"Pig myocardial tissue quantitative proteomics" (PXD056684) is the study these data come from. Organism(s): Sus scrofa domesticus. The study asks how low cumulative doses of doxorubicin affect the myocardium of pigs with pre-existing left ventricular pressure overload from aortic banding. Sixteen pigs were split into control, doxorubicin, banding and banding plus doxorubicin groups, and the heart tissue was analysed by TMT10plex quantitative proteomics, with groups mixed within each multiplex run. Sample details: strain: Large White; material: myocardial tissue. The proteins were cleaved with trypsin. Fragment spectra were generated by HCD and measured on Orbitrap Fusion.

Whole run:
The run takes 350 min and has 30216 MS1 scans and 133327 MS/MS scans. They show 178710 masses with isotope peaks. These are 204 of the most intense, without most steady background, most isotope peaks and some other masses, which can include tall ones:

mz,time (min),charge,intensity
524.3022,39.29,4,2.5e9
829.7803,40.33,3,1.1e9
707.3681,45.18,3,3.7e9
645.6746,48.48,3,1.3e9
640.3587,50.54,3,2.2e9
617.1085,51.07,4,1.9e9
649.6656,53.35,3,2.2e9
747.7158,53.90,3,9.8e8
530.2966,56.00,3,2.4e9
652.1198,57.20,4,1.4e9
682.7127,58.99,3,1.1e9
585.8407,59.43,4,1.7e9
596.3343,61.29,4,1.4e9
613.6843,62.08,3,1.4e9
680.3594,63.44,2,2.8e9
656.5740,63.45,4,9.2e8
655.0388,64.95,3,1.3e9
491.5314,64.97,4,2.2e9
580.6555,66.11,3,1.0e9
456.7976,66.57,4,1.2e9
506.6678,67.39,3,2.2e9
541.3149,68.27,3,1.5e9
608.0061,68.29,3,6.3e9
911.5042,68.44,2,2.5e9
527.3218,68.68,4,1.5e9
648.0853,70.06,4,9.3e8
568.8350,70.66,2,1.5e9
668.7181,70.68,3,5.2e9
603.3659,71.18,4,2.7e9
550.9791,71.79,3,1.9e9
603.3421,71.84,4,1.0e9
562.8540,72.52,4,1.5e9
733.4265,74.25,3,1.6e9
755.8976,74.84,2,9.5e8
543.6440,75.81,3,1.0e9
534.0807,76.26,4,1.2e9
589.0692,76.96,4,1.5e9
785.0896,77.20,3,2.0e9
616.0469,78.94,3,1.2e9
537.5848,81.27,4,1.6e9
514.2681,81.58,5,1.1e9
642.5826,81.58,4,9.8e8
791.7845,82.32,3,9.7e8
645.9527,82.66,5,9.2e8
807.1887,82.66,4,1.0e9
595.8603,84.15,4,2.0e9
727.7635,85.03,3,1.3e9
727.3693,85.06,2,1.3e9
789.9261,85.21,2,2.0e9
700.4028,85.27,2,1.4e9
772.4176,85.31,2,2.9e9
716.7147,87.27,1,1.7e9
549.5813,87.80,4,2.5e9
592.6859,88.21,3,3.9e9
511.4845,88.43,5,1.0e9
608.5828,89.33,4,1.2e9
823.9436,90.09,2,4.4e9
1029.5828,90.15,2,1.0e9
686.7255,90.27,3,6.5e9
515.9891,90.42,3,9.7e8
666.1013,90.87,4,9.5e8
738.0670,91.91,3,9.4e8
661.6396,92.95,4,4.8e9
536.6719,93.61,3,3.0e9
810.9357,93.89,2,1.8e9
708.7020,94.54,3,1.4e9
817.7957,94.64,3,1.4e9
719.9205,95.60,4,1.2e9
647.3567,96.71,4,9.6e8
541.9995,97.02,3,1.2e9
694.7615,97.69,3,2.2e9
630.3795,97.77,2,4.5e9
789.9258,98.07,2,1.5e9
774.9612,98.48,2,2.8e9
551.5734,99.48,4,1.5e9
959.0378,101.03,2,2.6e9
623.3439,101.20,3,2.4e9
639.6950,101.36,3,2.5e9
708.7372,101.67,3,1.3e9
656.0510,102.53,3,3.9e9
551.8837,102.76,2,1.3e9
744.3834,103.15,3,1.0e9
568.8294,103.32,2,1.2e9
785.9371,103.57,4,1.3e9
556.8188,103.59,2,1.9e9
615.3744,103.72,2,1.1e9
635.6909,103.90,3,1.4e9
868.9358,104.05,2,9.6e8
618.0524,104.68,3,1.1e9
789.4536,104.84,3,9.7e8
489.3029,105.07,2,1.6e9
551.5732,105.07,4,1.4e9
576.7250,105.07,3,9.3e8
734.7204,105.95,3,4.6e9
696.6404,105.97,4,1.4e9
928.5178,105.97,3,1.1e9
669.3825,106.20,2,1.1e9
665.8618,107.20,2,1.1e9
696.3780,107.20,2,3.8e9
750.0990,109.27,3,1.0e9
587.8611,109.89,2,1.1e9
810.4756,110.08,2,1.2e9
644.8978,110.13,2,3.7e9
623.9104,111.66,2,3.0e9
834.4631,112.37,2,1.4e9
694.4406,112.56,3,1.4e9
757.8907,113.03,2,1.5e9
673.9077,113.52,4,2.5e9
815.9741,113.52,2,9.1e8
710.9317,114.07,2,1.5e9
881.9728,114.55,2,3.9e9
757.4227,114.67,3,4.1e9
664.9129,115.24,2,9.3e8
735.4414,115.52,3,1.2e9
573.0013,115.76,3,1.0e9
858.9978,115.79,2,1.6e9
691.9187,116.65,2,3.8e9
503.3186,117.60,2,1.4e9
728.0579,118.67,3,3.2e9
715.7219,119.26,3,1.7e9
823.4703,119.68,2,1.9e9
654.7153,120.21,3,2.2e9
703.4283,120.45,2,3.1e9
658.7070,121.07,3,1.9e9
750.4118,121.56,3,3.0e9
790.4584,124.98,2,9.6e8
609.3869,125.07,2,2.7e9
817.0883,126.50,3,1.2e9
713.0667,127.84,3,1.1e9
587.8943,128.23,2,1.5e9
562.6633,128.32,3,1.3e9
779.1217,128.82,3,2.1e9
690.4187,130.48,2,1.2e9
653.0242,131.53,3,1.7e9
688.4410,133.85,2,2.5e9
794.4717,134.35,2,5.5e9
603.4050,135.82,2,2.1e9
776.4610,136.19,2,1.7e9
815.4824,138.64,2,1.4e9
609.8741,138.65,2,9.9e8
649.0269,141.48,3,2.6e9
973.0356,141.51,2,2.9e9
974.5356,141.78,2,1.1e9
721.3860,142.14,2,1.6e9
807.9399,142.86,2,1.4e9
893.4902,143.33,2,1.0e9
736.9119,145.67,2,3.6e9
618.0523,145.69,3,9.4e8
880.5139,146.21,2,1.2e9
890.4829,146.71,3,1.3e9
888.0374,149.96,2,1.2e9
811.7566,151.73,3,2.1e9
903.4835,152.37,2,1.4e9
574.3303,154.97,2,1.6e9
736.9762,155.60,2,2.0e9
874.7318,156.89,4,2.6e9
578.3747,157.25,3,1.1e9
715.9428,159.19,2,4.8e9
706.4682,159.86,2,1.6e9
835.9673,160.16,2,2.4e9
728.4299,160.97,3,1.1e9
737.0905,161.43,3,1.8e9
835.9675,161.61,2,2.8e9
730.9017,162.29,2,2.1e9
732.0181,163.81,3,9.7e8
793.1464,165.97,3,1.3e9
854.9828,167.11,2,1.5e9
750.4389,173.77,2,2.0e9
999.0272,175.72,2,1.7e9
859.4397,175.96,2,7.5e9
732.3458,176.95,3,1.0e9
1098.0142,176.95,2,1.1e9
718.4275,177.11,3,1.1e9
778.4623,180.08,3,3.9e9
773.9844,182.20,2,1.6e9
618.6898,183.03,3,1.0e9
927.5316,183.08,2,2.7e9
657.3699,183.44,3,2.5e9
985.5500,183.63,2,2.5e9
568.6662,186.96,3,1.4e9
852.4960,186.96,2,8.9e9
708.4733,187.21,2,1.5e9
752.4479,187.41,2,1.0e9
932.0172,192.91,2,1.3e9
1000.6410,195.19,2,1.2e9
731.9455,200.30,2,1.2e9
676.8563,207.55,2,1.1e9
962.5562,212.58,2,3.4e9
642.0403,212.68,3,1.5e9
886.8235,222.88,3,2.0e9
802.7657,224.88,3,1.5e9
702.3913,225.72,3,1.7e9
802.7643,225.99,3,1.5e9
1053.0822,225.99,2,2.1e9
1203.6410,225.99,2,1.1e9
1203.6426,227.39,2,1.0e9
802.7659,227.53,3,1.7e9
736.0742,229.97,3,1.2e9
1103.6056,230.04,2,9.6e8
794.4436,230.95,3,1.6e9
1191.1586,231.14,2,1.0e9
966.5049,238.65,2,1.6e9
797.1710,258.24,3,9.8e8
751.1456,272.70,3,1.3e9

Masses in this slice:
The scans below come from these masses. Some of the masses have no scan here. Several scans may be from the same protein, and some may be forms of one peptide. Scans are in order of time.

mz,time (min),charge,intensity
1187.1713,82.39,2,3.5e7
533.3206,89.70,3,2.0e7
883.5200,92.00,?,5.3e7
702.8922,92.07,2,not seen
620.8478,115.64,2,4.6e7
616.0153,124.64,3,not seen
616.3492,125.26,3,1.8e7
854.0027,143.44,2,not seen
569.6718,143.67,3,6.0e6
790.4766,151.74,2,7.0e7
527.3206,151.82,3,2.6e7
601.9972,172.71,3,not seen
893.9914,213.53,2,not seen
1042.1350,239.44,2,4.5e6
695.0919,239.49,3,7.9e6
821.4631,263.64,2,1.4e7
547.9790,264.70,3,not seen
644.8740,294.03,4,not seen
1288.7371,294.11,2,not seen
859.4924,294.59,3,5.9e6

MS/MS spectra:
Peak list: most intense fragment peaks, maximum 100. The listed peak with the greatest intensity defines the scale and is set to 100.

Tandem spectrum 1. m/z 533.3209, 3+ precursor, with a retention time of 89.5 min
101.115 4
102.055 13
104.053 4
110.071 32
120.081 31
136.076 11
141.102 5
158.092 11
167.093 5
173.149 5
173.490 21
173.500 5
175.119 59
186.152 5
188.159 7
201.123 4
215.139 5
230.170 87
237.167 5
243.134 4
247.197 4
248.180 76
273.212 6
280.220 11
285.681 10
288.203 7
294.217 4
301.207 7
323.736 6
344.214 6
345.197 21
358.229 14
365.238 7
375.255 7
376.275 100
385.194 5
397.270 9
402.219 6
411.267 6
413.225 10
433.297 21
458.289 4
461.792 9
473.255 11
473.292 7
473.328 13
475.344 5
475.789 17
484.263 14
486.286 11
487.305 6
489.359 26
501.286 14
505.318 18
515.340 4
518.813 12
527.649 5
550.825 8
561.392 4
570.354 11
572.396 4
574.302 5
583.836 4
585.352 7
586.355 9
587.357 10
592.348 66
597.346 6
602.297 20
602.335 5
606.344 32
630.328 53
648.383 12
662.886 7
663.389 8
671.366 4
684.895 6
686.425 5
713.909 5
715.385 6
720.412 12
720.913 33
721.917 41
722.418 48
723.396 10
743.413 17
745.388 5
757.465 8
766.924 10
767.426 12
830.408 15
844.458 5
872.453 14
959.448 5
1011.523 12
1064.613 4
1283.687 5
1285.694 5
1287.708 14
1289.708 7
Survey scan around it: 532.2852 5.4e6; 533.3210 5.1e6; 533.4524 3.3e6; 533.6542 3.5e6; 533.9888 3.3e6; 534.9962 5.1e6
Candidate: [TMT6plex]-K[TMT6plex]SFENFIVR
How sure: 90%
Alternative assignments: none close
Peak identities: 102.06 -> E immonium | 120.08 -> F immonium | 158.09 -> y1-NH3 | 175.12 -> y1 | 230.17 -> tag ion | 294.22 -> b1++ | 411.27 -> b3++ | 475.79 -> b4++ | 527.65 -> parent-NH3+++ | 606.34 -> b6++ | 648.38 -> y5 | 662.89 -> b7++ | 663.39 -> b7++ 13C | 1011.52 -> y8 | 1064.61 -> b5

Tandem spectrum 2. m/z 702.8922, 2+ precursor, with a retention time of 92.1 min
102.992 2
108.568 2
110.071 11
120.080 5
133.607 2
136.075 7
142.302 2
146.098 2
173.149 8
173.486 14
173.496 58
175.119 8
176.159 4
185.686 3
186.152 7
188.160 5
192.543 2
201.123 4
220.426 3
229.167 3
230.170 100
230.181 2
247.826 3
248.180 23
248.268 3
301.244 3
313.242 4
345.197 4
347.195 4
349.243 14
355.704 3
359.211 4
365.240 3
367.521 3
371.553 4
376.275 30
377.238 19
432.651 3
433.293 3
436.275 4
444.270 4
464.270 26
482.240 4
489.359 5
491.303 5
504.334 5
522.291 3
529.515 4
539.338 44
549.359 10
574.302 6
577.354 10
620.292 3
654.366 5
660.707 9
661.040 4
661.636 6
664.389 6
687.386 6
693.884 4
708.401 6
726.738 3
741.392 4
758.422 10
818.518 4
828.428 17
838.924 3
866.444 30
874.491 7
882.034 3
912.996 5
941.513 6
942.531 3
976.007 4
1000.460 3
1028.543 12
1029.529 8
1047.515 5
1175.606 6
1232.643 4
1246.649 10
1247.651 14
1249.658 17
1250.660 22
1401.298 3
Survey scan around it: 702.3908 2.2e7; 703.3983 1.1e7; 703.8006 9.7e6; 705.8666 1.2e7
Candidate: [TMT6plex]-FSISSDYK[TMT6plex]
How sure: 99%
Alternative assignments: none close
Peak identities: 120.08 -> F immonium | 136.08 -> Y immonium | 230.17 -> tag ion | 349.24 -> a1 | 376.28 -> y1 | 377.24 -> b1 | 436.28 -> a2 | 464.27 -> b2 | 539.34 -> y2 | 549.36 -> a3 | 577.35 -> b3 | 654.37 -> y3 | 664.39 -> b4 | 693.88 -> parent-H2O++ | 741.39 -> y4 | 828.43 -> y5 | 866.44 -> b6 | 941.51 -> y6 | 1028.54 -> y7

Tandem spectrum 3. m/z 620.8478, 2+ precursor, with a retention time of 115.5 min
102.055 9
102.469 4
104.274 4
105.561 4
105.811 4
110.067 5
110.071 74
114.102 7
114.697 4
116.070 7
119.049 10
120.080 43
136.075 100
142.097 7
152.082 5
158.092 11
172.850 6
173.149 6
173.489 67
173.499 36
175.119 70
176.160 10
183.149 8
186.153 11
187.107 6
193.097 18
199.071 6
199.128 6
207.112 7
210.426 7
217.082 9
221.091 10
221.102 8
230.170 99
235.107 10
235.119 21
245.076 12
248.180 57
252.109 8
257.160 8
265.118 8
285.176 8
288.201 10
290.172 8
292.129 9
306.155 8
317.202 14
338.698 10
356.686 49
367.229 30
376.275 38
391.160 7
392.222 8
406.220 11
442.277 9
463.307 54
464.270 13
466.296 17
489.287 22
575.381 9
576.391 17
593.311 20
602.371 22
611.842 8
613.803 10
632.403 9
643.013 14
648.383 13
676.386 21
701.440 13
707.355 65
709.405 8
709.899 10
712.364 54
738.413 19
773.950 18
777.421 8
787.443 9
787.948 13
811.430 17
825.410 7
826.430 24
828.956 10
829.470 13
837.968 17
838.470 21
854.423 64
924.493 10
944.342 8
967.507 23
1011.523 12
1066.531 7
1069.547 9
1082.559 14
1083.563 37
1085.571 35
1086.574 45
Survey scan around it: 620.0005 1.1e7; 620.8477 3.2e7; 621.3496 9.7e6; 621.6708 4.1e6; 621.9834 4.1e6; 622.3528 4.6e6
Relative to scan 1, this peptide measures about 357.26 Da lighter. The peaks in common include that scan's y1 and y5. Shifted by that mass: that scan's b5 to 707.36 (b4 here).
Candidate: [TMT6plex]-SFENFIVR
How sure: 99%
Alternative assignments: none close
Peak identities: 102.06 -> E immonium | 120.08 -> F immonium | 158.09 -> y1-NH3 | 175.12 -> y1 | 230.17 -> tag ion | 257.16 -> y2-NH3 | 317.20 -> b1 | 464.27 -> b2 | 593.31 -> b3 | 611.84 -> parent-H2O++ | 648.38 -> y5 | 707.36 -> b4 | 777.42 -> y6 | 826.43 -> a5 | 854.42 -> b5 | 924.49 -> y7 | 967.51 -> b6

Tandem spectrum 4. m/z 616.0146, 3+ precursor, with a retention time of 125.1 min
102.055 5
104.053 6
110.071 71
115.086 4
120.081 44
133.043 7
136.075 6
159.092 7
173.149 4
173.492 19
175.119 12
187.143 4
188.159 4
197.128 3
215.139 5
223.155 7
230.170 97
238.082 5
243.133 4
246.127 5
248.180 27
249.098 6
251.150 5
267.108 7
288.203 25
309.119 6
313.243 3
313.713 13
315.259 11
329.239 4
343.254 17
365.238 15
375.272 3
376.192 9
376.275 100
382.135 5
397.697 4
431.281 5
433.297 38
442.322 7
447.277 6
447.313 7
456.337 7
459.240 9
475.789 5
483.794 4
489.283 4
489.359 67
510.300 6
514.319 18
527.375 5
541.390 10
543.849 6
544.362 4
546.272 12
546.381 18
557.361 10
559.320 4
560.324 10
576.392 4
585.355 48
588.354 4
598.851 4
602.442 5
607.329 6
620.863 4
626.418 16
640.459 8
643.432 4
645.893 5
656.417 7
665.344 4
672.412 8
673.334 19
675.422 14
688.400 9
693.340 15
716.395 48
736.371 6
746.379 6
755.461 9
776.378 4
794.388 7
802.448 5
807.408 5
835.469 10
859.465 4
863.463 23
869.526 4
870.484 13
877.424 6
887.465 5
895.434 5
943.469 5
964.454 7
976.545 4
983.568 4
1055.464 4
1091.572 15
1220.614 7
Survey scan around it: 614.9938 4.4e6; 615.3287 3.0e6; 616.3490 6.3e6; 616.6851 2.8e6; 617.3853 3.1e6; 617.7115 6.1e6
Candidate: [TMT6plex]-LGNAMFIDEHLK[TMT6plex]
How sure: 99%
Alternative assignments: none close
Peak identities: 102.06 -> E immonium | 104.05 -> M immonium | 110.07 -> H immonium | 120.08 -> F immonium | 223.16 -> internal-HL-CO | 230.17 -> tag ion | 249.10 -> internal-EH-H2O | 251.15 -> internal-HL | 267.11 -> internal-EH | 313.71 -> y3++ | 315.26 -> a1 | 343.25 -> b1 | 376.28 -> y1 | 382.14 -> internal-DEH | 489.36 -> y2 | 514.32 -> b3 | 557.36 -> a4 | 585.36 -> b4 | 626.42 -> y3 | 688.40 -> a5 | 716.40 -> b5 | 755.46 -> y4 | 835.47 -> a6 | 863.46 -> b6 | 870.48 -> y5 | 976.55 -> b7 | 983.57 -> y6 | 1091.57 -> b8 | 1220.61 -> b9

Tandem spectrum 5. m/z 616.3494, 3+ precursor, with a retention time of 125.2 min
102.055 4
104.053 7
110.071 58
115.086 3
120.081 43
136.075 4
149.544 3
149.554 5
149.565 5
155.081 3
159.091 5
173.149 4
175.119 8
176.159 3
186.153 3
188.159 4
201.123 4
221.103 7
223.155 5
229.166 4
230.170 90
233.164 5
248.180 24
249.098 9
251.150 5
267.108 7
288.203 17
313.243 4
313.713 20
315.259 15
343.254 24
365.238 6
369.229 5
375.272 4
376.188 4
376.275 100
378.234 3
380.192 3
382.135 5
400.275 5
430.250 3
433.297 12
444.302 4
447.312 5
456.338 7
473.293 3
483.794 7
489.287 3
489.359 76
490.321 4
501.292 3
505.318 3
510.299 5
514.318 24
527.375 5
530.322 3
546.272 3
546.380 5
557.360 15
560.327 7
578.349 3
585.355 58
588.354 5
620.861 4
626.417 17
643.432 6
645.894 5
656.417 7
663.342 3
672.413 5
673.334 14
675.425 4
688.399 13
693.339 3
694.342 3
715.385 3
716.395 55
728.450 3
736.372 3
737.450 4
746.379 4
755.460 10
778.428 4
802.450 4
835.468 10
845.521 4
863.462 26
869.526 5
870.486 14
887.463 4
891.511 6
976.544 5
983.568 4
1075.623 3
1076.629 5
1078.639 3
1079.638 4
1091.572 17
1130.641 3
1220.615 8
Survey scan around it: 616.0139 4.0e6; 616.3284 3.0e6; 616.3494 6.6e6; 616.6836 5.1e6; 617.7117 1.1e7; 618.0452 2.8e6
Candidate: [TMT6plex]-LGNAMFIDEHLK[TMT6plex] selected as M+1
How sure: 99%
Alternative assignments: none close
Peak identities: 102.06 -> E immonium | 104.05 -> M immonium | 110.07 -> H immonium | 120.08 -> F immonium | 223.16 -> internal-HL-CO | 230.17 -> tag ion | 249.10 -> internal-EH-H2O | 251.15 -> internal-HL | 267.11 -> internal-EH | 313.71 -> y3++ | 315.26 -> a1 | 343.25 -> b1 | 369.23 -> y4-H2O++ | 376.19 -> internal-FID | 376.28 -> y1 | 378.23 -> y4++ | 380.19 -> internal-EHL | 382.14 -> internal-DEH | 400.28 -> b2 | 489.36 -> y2 | 514.32 -> b3 | 557.36 -> a4 | 585.36 -> b4 | 626.42 -> y3 | 688.40 -> a5 | 716.40 -> b5 | 737.45 -> y4-H2O | 755.46 -> y4 | 835.47 -> a6 | 863.46 -> b6 | 870.49 -> y5 | 976.54 -> b7 | 983.57 -> y6 | 1091.57 -> b8 | 1130.64 -> y7 | 1220.62 -> b9

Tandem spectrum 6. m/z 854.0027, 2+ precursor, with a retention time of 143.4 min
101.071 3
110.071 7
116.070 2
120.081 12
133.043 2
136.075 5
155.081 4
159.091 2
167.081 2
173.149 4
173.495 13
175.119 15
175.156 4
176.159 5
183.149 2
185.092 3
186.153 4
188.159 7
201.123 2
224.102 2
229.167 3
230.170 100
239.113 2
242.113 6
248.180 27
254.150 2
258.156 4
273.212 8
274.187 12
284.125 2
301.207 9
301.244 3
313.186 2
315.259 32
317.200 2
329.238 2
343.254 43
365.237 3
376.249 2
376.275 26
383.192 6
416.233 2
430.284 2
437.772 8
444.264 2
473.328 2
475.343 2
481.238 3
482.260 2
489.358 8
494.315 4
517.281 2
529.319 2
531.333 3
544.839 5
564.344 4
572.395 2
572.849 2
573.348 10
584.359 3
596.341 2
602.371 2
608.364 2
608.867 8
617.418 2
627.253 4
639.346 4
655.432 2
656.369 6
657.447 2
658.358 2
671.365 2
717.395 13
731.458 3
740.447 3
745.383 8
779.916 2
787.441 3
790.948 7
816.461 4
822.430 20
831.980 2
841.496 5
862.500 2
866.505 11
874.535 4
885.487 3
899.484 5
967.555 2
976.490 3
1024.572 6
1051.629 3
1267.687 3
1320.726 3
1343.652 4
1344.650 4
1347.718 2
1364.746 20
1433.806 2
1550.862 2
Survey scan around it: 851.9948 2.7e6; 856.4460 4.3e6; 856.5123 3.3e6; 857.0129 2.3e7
Candidate: [TMT6plex]-LPGSVGTPLPGVEVR
How sure: 99%
Alternative assignments: none close
Peak identities: 175.12 -> y1 | 224.10 -> internal-PGS-H2O | 230.17 -> tag ion | 242.11 -> internal-PGS | 254.15 -> internal-PGV | 274.19 -> y2 | 315.26 -> a1 | 343.25 -> b1 | 383.19 -> internal-PGVE | 482.26 -> internal-PGVEV | 584.36 -> b4 | 639.35 -> y6-NH3 | 656.37 -> y6 | 740.45 -> b6 | 841.50 -> b7 | 866.51 -> y8 | 967.56 -> y9 | 1024.57 -> y10 | 1051.63 -> b9 | 1267.69 -> y13 | 1347.72 -> y14-NH3 | 1364.75 -> y14 | 1433.81 -> b13
Likely interfering peptide: [TMT6plex]-TSLADVC[Carbamidomethyl]FVEEQNNVYC[Carbamidomethyl]ER, 3+, precursor 854.73. Ions: 531.33 -> b3 | 602.37 -> b4 | 627.25 -> y4 | 717.40 -> b5 | 816.46 -> b6 | 976.49 -> b7

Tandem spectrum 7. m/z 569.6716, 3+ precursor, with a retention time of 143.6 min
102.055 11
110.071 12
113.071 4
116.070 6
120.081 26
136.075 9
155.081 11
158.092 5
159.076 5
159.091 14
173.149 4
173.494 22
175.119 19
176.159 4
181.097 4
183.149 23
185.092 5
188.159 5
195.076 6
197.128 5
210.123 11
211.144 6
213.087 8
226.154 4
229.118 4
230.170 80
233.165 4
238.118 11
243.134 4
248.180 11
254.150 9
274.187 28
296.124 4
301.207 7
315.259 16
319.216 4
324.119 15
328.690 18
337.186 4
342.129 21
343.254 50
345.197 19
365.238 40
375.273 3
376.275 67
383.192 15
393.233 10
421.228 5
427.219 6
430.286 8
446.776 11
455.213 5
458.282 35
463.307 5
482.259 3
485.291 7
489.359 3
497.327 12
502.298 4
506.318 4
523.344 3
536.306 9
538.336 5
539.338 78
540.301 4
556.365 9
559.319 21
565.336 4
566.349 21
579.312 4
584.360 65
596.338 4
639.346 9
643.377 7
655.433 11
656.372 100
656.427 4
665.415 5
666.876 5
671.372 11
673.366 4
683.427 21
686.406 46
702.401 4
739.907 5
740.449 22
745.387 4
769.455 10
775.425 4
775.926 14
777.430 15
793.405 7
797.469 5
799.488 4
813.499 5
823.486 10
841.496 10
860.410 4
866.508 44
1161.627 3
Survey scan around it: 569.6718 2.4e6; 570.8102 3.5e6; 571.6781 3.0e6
Same neutral mass as scan 6, in a different charge state and at about the same time. The peaks in common include scan 6's b1, b4, b6, b7, y1, y2, y6 and y8.
Candidate: [TMT6plex]-LPGSVGTPLPGVEVR
How sure: 99%
Alternative assignments: none close
Peak identities: 102.06 -> E immonium | 158.09 -> y1-NH3 | 175.12 -> y1 | 230.17 -> tag ion | 254.15 -> internal-PGV | 274.19 -> y2 | 315.26 -> a1 | 328.69 -> y6++ | 343.25 -> b1 | 383.19 -> internal-PGVE | 482.26 -> internal-PGVEV | 497.33 -> b3 | 502.30 -> y4 | 556.37 -> a4 | 559.32 -> y5 | 566.35 -> b4-H2O | 584.36 -> b4 | 639.35 -> y6-NH3 | 655.43 -> a5 | 656.37 -> y6 | 665.42 -> b5-H2O | 683.43 -> b5 | 740.45 -> b6 | 769.46 -> y7 | 813.50 -> a7 | 823.49 -> b7-H2O | 841.50 -> b7 | 866.51 -> y8

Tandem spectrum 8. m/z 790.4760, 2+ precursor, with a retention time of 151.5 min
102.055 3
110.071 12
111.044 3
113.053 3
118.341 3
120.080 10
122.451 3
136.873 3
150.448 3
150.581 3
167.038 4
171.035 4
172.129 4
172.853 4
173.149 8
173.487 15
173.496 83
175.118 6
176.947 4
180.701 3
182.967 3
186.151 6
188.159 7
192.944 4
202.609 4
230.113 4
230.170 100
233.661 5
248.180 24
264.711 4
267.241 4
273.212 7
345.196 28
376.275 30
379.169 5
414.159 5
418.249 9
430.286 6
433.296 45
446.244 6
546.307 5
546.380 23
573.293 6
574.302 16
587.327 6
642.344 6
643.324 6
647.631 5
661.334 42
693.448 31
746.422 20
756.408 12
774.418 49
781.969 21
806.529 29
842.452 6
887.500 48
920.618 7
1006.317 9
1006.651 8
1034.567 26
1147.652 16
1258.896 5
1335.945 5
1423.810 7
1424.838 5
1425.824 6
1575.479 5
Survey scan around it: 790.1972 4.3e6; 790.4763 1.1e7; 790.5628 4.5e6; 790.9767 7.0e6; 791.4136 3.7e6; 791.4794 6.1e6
Candidate: [TMT6plex]-DTQSIIFLGK[TMT6plex]
How sure: 99%
Alternative assignments: none close
Peak identities: 120.08 -> F immonium | 230.11 -> internal-TQ | 230.17 -> tag ion | 345.20 -> b1 | 376.28 -> y1 | 418.25 -> a2 | 433.30 -> y2 | 446.24 -> b2 | 546.31 -> a3 | 546.38 -> y3 | 574.30 -> b3 | 643.32 -> b4-H2O | 661.33 -> b4 | 693.45 -> y4 | 746.42 -> a5 | 756.41 -> b5-H2O | 774.42 -> b5 | 806.53 -> y5 | 887.50 -> b6 | 1006.65 -> y7 | 1034.57 -> b7 | 1147.65 -> b8

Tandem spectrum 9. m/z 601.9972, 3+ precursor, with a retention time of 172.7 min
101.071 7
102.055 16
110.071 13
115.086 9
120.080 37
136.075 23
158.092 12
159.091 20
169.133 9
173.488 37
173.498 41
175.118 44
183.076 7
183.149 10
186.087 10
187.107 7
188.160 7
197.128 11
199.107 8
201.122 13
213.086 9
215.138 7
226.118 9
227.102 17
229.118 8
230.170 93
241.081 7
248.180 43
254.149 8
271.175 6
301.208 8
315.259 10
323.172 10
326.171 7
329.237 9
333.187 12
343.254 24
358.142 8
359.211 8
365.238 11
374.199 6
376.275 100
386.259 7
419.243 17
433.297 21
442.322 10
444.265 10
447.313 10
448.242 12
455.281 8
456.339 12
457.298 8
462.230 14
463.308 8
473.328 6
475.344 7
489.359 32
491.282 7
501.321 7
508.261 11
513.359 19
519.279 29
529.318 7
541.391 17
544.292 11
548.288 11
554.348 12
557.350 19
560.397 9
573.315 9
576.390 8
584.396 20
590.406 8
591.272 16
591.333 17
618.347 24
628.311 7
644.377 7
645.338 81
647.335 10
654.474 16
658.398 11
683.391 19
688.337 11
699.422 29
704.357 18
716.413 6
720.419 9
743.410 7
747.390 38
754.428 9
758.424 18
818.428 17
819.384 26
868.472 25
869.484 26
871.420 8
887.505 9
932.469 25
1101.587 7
Candidate: [TMT6plex]-M[Oxidation]AAVEANLLPEMLR selected as M+1
How sure: 99%
Alternative assignments: none close
Peak identities: 102.06 -> E immonium | 158.09 -> y1-NH3 | 175.12 -> y1 | 230.17 -> tag ion | 271.18 -> y2-NH3 | 323.17 -> y5++ | 358.14 -> internal-PEM | 419.24 -> y3 | 448.24 -> b2 | 455.28 -> b3-CH4SO | 491.28 -> a3 | 519.28 -> b3 | 548.29 -> y4 | 554.35 -> b4-CH4SO | 618.35 -> b4 | 628.31 -> y5-NH3 | 645.34 -> y5 | 683.39 -> b5-CH4SO | 747.39 -> b5 | 754.43 -> b6-CH4SO | 758.42 -> y6 | 818.43 -> b6 | 868.47 -> b7-CH4SO | 932.47 -> b7

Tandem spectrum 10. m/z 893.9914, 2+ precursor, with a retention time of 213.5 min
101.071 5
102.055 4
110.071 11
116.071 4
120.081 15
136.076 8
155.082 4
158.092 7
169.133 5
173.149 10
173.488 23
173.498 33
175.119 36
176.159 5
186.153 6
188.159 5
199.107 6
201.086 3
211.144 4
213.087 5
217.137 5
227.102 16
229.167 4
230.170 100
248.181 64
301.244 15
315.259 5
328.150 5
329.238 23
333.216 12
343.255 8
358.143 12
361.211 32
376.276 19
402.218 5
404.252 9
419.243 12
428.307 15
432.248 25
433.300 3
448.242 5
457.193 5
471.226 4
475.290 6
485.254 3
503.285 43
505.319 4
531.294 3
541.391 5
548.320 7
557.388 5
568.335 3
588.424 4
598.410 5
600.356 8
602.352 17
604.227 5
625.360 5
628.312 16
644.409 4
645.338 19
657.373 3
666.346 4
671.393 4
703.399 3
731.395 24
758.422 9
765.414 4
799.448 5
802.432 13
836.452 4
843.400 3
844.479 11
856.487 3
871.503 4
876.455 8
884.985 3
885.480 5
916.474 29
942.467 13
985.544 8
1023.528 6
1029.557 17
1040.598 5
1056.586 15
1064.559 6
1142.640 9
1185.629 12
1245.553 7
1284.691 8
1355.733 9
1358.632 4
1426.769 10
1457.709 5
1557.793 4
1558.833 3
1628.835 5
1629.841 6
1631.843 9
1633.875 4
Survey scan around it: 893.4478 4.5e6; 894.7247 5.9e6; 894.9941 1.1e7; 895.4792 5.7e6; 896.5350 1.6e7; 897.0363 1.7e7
Candidate: [TMT6plex]-MAAVEANLLPEMLR
How sure: 99%
Alternative assignments: none close
Peak identities: 102.06 -> E immonium | 158.09 -> y1-NH3 | 175.12 -> y1 | 230.17 -> tag ion | 333.22 -> a1 | 358.14 -> internal-PEM | 361.21 -> b1 | 402.22 -> y3-NH3 | 404.25 -> a2 | 419.24 -> y3 | 432.25 -> b2 | 471.23 -> internal-LPEM | 475.29 -> a3 | 503.29 -> b3 | 602.35 -> b4 | 628.31 -> y5-NH3 | 645.34 -> y5 | 703.40 -> a5 | 731.40 -> b5 | 758.42 -> y6 | 802.43 -> b6 | 871.50 -> y7 | 884.99 -> parent-H2O++ | 885.48 -> parent-NH3++ | 916.47 -> b7 | 985.54 -> y8 | 1029.56 -> b8 | 1056.59 -> y9 | 1142.64 -> b9 | 1185.63 -> y10 | 1284.69 -> y11 | 1355.73 -> y12 | 1426.77 -> y13

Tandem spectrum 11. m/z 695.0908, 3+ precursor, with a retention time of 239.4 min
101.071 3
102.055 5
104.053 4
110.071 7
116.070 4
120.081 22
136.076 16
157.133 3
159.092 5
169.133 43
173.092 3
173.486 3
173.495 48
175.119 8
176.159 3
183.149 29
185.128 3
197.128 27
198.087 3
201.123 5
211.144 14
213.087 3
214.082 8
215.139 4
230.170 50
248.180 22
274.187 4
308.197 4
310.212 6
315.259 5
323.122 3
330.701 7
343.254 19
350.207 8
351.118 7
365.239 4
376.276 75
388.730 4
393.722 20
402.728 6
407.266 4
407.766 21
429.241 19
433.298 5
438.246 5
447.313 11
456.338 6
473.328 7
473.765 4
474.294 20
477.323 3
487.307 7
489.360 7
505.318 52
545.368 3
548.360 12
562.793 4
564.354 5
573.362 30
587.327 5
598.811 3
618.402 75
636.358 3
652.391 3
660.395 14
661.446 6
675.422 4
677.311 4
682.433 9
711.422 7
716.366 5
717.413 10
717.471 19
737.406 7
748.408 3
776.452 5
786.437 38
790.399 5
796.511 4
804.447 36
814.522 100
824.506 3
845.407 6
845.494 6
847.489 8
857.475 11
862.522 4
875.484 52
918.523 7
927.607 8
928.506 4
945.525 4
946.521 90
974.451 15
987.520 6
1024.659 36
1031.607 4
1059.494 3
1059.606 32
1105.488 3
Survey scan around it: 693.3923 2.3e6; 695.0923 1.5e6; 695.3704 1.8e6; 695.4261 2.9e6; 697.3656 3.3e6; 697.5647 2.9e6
Candidate: [TMT6plex]-LMVSGSAALPLPVLEK[TMT6plex]
How sure: 99%
Alternative assignments: none close
Peak identities: 102.06 -> E immonium | 104.05 -> M immonium | 157.13 -> internal-AL-CO | 169.13 -> internal-PV-CO | 183.15 -> internal-LP-CO | 185.13 -> internal-AL | 197.13 -> internal-PV | 211.14 -> internal-LP | 230.17 -> tag ion | 308.20 -> internal-PLP | 310.21 -> internal-LPV | 315.26 -> a1 | 343.25 -> b1 | 376.28 -> y1 | 407.27 -> internal-PLPV | 407.77 -> y5++ | 474.29 -> b2 | 487.31 -> y2-H2O | 505.32 -> y2 | 545.37 -> a3 | 573.36 -> b3 | 618.40 -> y3 | 660.40 -> b4 | 717.41 -> b5 | 717.47 -> y4 | 776.45 -> a6 | 786.44 -> b6-H2O | 796.51 -> y5-H2O | 804.45 -> b6 | 814.52 -> y5 | 847.49 -> a7 | 857.48 -> b7-H2O | 875.48 -> b7 | 918.52 -> a8 | 927.61 -> y6 | 928.51 -> b8-H2O | 946.52 -> b8 | 1024.66 -> y7 | 1031.61 -> a9 | 1059.61 -> b9

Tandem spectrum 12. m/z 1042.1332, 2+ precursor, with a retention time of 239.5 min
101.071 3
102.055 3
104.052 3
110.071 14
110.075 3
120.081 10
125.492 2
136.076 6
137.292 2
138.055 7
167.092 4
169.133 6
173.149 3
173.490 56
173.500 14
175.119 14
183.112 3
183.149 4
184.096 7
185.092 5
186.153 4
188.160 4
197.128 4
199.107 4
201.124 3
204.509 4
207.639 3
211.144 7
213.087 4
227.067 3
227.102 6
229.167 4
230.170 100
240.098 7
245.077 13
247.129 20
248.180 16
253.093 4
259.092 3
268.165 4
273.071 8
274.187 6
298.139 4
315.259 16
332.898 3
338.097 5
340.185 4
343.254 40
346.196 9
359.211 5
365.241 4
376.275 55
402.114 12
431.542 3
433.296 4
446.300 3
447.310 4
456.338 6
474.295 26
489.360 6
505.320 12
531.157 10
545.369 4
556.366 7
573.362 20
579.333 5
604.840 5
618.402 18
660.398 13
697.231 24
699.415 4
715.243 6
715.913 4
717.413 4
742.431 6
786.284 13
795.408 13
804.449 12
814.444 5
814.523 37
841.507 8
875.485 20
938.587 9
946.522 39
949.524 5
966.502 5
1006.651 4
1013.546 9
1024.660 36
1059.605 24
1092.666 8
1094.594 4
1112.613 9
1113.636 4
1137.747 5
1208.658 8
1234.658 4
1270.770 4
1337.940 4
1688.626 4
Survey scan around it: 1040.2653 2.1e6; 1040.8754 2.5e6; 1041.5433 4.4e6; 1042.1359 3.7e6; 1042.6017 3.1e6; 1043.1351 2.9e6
Same neutral mass as scan 11, in a different charge state and at about the same time. Recurring here: that scan's b7, b8, b9, y1, y2, y3, y5 and y7.
Candidate: [TMT6plex]-LMVSGSAALPLPVLEK[TMT6plex]
How sure: 99%
Alternative assignments: none close
Peak identities: 102.06 -> E immonium | 104.05 -> M immonium | 230.17 -> tag ion | 315.26 -> a1 | 343.25 -> b1 | 376.28 -> y1 | 446.30 -> a2 | 474.30 -> b2 | 505.32 -> y2 | 545.37 -> a3 | 573.36 -> b3 | 618.40 -> y3 | 660.40 -> b4 | 717.41 -> b5 | 804.45 -> b6 | 814.52 -> y5 | 875.49 -> b7 | 946.52 -> b8 | 1006.65 -> y7-H2O | 1024.66 -> y7 | 1059.61 -> b9 | 1137.75 -> y8

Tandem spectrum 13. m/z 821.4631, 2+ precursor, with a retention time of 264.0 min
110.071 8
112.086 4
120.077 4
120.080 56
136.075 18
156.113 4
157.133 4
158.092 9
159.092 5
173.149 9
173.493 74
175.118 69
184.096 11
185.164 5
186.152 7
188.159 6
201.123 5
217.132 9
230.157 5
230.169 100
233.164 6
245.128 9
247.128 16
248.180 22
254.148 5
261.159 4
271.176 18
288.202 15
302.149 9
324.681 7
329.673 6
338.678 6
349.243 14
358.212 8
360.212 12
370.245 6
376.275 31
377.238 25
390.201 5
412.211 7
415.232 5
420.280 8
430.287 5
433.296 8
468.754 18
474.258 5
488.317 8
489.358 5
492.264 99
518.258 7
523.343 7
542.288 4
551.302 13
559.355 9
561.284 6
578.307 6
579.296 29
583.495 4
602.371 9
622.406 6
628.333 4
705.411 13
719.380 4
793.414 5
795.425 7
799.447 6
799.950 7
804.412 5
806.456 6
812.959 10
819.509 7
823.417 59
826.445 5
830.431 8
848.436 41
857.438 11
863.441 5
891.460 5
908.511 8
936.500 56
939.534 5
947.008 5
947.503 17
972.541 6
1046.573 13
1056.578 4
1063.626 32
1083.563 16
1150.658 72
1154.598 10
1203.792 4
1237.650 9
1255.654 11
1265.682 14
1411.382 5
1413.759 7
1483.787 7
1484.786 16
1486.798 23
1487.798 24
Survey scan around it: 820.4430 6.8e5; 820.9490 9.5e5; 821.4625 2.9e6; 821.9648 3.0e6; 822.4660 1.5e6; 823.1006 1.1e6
Candidate: [TMT6plex]-FDSPFLFATVLR
How sure: 99%
Alternative assignments: none close
Peak identities: 112.09 -> R-NH3 immonium | 120.08 -> F immonium | 158.09 -> y1-NH3 | 175.12 -> y1 | 201.12 -> internal-TV | 217.13 -> internal-PF-CO | 230.17 -> tag ion | 233.16 -> internal-FL-CO | 245.13 -> internal-PF | 261.16 -> internal-FL | 271.18 -> y2-NH3 | 288.20 -> y2 | 349.24 -> a1 | 358.21 -> internal-PFL | 370.25 -> y3-NH3 | 377.24 -> b1 | 474.26 -> b2-H2O | 488.32 -> y4 | 492.26 -> b2 | 551.30 -> a3 | 559.36 -> y5 | 561.28 -> b3-H2O | 579.30 -> b3 | 795.43 -> a5 | 819.51 -> y7 | 823.42 -> b5 | 908.51 -> a6 | 936.50 -> b6 | 1063.63 -> y9 | 1083.56 -> b7 | 1150.66 -> y10 | 1154.60 -> b8 | 1237.65 -> b9-H2O | 1255.65 -> b9 | 1265.68 -> y11

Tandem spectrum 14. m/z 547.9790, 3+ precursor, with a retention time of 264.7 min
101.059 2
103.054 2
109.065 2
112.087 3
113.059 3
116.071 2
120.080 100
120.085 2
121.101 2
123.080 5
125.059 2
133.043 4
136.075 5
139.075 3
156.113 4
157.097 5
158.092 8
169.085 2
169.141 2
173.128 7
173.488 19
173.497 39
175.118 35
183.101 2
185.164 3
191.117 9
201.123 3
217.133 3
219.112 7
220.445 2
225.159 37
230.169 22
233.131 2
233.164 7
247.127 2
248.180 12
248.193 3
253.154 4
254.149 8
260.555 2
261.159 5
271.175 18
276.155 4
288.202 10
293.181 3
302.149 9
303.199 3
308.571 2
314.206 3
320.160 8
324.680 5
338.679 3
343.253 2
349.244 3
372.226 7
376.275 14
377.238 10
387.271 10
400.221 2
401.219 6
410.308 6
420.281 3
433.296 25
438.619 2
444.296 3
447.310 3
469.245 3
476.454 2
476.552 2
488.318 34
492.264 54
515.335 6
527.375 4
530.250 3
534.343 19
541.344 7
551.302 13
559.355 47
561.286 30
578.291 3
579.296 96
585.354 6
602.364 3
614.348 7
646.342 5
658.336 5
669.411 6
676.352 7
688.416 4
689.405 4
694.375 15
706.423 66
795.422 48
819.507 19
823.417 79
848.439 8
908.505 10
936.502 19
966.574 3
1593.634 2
The same neutral mass as scan 13, in a different charge state. Recurring here: scan 13's b3, b5, b6, y1, y2, y4, y5 and y7.
Candidate: [TMT6plex]-FDSPFLFATVLR
How sure: 99%
Alternative assignments: none close
Peak identities: 112.09 -> R-NH3 immonium | 120.08 -> F immonium | 158.09 -> y1-NH3 | 173.13 -> internal-TV-CO | 175.12 -> y1 | 191.12 -> internal-FA-CO | 201.12 -> internal-TV | 219.11 -> internal-FA | 230.17 -> tag ion | 233.16 -> internal-FL-CO | 261.16 -> internal-FL | 271.18 -> y2-NH3 | 288.20 -> y2 | 302.15 -> internal-FAT-H2O | 314.21 -> internal-TVL | 320.16 -> internal-FAT | 349.24 -> a1 | 377.24 -> b1 | 387.27 -> y3 | 488.32 -> y4 | 492.26 -> b2 | 541.34 -> y5-H2O | 551.30 -> a3 | 559.36 -> y5 | 561.29 -> b3-H2O | 579.30 -> b3 | 658.34 -> b4-H2O | 676.35 -> b4 | 688.42 -> y6-H2O | 706.42 -> y6 | 795.42 -> a5 | 819.51 -> y7 | 823.42 -> b5 | 908.51 -> a6 | 936.50 -> b6 | 966.57 -> y8

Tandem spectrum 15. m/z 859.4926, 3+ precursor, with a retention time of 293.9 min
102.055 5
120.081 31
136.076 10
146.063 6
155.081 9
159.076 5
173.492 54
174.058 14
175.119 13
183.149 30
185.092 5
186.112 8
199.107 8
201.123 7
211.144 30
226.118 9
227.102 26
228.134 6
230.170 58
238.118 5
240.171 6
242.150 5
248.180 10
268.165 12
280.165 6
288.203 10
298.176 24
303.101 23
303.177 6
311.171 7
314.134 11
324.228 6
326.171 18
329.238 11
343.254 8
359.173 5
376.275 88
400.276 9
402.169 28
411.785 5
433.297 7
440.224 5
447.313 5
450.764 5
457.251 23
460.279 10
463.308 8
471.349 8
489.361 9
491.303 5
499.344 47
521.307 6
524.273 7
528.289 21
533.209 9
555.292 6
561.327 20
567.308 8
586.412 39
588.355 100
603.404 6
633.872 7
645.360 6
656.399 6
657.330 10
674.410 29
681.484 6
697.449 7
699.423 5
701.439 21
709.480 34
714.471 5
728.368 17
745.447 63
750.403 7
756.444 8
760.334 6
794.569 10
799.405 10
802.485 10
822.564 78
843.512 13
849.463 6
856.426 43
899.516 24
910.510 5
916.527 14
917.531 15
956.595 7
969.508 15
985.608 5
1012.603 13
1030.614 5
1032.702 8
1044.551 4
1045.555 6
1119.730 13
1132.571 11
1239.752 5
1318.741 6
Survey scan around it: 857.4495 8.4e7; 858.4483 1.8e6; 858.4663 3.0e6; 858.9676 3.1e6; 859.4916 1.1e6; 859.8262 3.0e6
Candidate: [TMT6plex]-LGVPLLPLSPEVYLGAAEAPGAGR
How sure: 99%
Alternative assignments: none close
Peak identities: 102.06 -> E immonium | 136.08 -> Y immonium | 175.12 -> y1 | 226.12 -> internal-APG | 230.17 -> tag ion | 242.15 -> internal-LGA | 280.17 -> internal-PLS-H2O | 298.18 -> internal-PLS | 303.18 -> y3 | 314.13 -> internal-SPE | 324.23 -> internal-PLL | 326.17 -> internal-PEV | 343.25 -> b1 | 400.28 -> b2 | 440.22 -> y5-NH3 | 457.25 -> y5 | 471.35 -> a3 | 499.34 -> b3 | 524.27 -> internal-PLSPE | 528.29 -> y6 | 657.33 -> y7 | 681.48 -> a5 | 709.48 -> b5 | 728.37 -> y8 | 794.57 -> a6 | 799.41 -> y9 | 822.56 -> b6 | 856.43 -> y10 | 969.51 -> y11 | 1032.70 -> b8 | 1119.73 -> b9 | 1132.57 -> y12

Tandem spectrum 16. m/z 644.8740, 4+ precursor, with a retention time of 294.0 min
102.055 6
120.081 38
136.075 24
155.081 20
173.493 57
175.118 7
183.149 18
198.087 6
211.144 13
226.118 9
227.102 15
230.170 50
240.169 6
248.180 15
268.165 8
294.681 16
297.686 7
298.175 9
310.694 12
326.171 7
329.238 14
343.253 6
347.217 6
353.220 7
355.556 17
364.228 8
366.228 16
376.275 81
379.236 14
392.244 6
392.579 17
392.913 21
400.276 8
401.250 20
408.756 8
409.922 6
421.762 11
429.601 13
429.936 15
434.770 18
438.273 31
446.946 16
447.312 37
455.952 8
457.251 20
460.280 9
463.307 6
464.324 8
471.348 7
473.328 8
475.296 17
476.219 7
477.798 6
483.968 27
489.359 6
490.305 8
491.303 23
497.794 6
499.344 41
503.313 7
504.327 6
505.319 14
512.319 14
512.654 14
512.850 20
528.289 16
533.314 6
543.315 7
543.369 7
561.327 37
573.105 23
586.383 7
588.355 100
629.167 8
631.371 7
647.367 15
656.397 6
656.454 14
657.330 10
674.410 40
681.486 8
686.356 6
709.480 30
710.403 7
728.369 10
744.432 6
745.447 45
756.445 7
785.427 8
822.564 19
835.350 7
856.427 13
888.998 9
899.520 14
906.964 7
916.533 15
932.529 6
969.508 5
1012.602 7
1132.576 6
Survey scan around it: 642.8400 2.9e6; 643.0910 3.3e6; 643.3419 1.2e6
Same neutral mass as scan 15, in a different charge state and at about the same time. The peaks in common include scan 15's y1, y5, y6, y7, y8, y10, y11 and y12.
Candidate: [TMT6plex]-LGVPLLPLSPEVYLGAAEAPGAGR
How sure: 90%
Alternative assignments: none close
Peak identities: 102.06 -> E immonium | 136.08 -> Y immonium | 175.12 -> y1 | 230.17 -> tag ion | 343.25 -> b1 | 400.28 -> b2 | 457.25 -> y5 | 471.35 -> a3 | 499.34 -> b3 | 528.29 -> y6 | 657.33 -> y7 | 681.49 -> a5 | 709.48 -> b5 | 728.37 -> y8 | 822.56 -> b6 | 856.43 -> y10 | 969.51 -> y11 | 1132.58 -> y12

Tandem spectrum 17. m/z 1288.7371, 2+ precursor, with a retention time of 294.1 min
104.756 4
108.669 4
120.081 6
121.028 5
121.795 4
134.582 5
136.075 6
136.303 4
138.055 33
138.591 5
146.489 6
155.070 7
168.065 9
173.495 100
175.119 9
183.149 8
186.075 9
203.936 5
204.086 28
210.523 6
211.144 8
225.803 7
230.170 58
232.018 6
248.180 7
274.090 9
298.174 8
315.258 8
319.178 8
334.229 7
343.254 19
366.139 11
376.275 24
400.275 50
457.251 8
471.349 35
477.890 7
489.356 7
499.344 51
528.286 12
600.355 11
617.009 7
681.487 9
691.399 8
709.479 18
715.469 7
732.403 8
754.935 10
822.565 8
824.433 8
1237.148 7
Same neutral mass as scan 15, in a different charge state and at about the same time. Recurring here: that scan's b1, b2, b3, b5, b6, y1, y5 and y6.
Candidate: [TMT6plex]-LGVPLLPLSPEVYLGAAEAPGAGR
How sure: 90%
Alternative assignments: none close
Peak identities: 136.08 -> Y immonium | 175.12 -> y1 | 230.17 -> tag ion | 298.17 -> internal-PLS | 315.26 -> a1 | 343.25 -> b1 | 400.28 -> b2 | 457.25 -> y5 | 471.35 -> a3 | 499.34 -> b3 | 528.29 -> y6 | 681.49 -> a5 | 709.48 -> b5 | 822.57 -> b6

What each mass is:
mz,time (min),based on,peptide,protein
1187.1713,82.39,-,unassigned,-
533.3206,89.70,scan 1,[TMT6plex]-K[TMT6plex]SFENFIVR,Serpin domain-containing protein (A0A287BH21)
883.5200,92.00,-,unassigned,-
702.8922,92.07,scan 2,[TMT6plex]-FSISSDYK[TMT6plex],Serpin domain-containing protein (A0A287BH21)
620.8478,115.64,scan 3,[TMT6plex]-SFENFIVR,Serpin domain-containing protein (A0A287BH21)
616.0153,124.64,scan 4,[TMT6plex]-LGNAMFIDEHLK[TMT6plex],a variant or close relative of Serpin domain-containing protein (A0A287BH21)
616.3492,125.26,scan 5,[TMT6plex]-LGNAMFIDEHLK[TMT6plex] selected as M+1,a variant or close relative of Serpin domain-containing protein (A0A287BH21)
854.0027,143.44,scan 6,[TMT6plex]-LPGSVGTPLPGVEVR,ACSF3
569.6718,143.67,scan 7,[TMT6plex]-LPGSVGTPLPGVEVR,ACSF3
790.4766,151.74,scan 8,[TMT6plex]-DTQSIIFLGK[TMT6plex],Serpin domain-containing protein (A0A287BH21)
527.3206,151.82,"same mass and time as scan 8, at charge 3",[TMT6plex]-DTQSIIFLGK[TMT6plex],Serpin domain-containing protein (A0A287BH21)
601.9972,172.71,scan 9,[TMT6plex]-M[Oxidation]AAVEANLLPEMLR selected as M+1,Serpin domain-containing protein (A0A287BH21)
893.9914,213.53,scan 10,[TMT6plex]-MAAVEANLLPEMLR,Serpin domain-containing protein (A0A287BH21)
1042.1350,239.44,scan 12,[TMT6plex]-LMVSGSAALPLPVLEK[TMT6plex],ACSF3
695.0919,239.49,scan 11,[TMT6plex]-LMVSGSAALPLPVLEK[TMT6plex],ACSF3
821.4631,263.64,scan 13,[TMT6plex]-FDSPFLFATVLR,Serpin domain-containing protein (A0A287BH21)
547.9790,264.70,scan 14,[TMT6plex]-FDSPFLFATVLR,Serpin domain-containing protein (A0A287BH21)
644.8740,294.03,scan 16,[TMT6plex]-LGVPLLPLSPEVYLGAAEAPGAGR,ACSF3
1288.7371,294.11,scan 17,[TMT6plex]-LGVPLLPLSPEVYLGAAEAPGAGR,ACSF3
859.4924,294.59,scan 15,[TMT6plex]-LGVPLLPLSPEVYLGAAEAPGAGR,ACSF3

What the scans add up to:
- Scans 1, 2, 3, 4, 5, 8, 9, 10, 13 and 14: 7 peptides of Serpin domain-containing protein (LOC100156325, A0A287BH21) or of its close relatives.
- Scans 6, 7, 11, 12, 15, 16 and 17: 3 peptides of Malonate--CoA ligase ACSF3, mitochondrial (ACSF3, A0A286ZYB0). These scans cover residues 294-317, 458-473 and 503-517 of its 712 residues.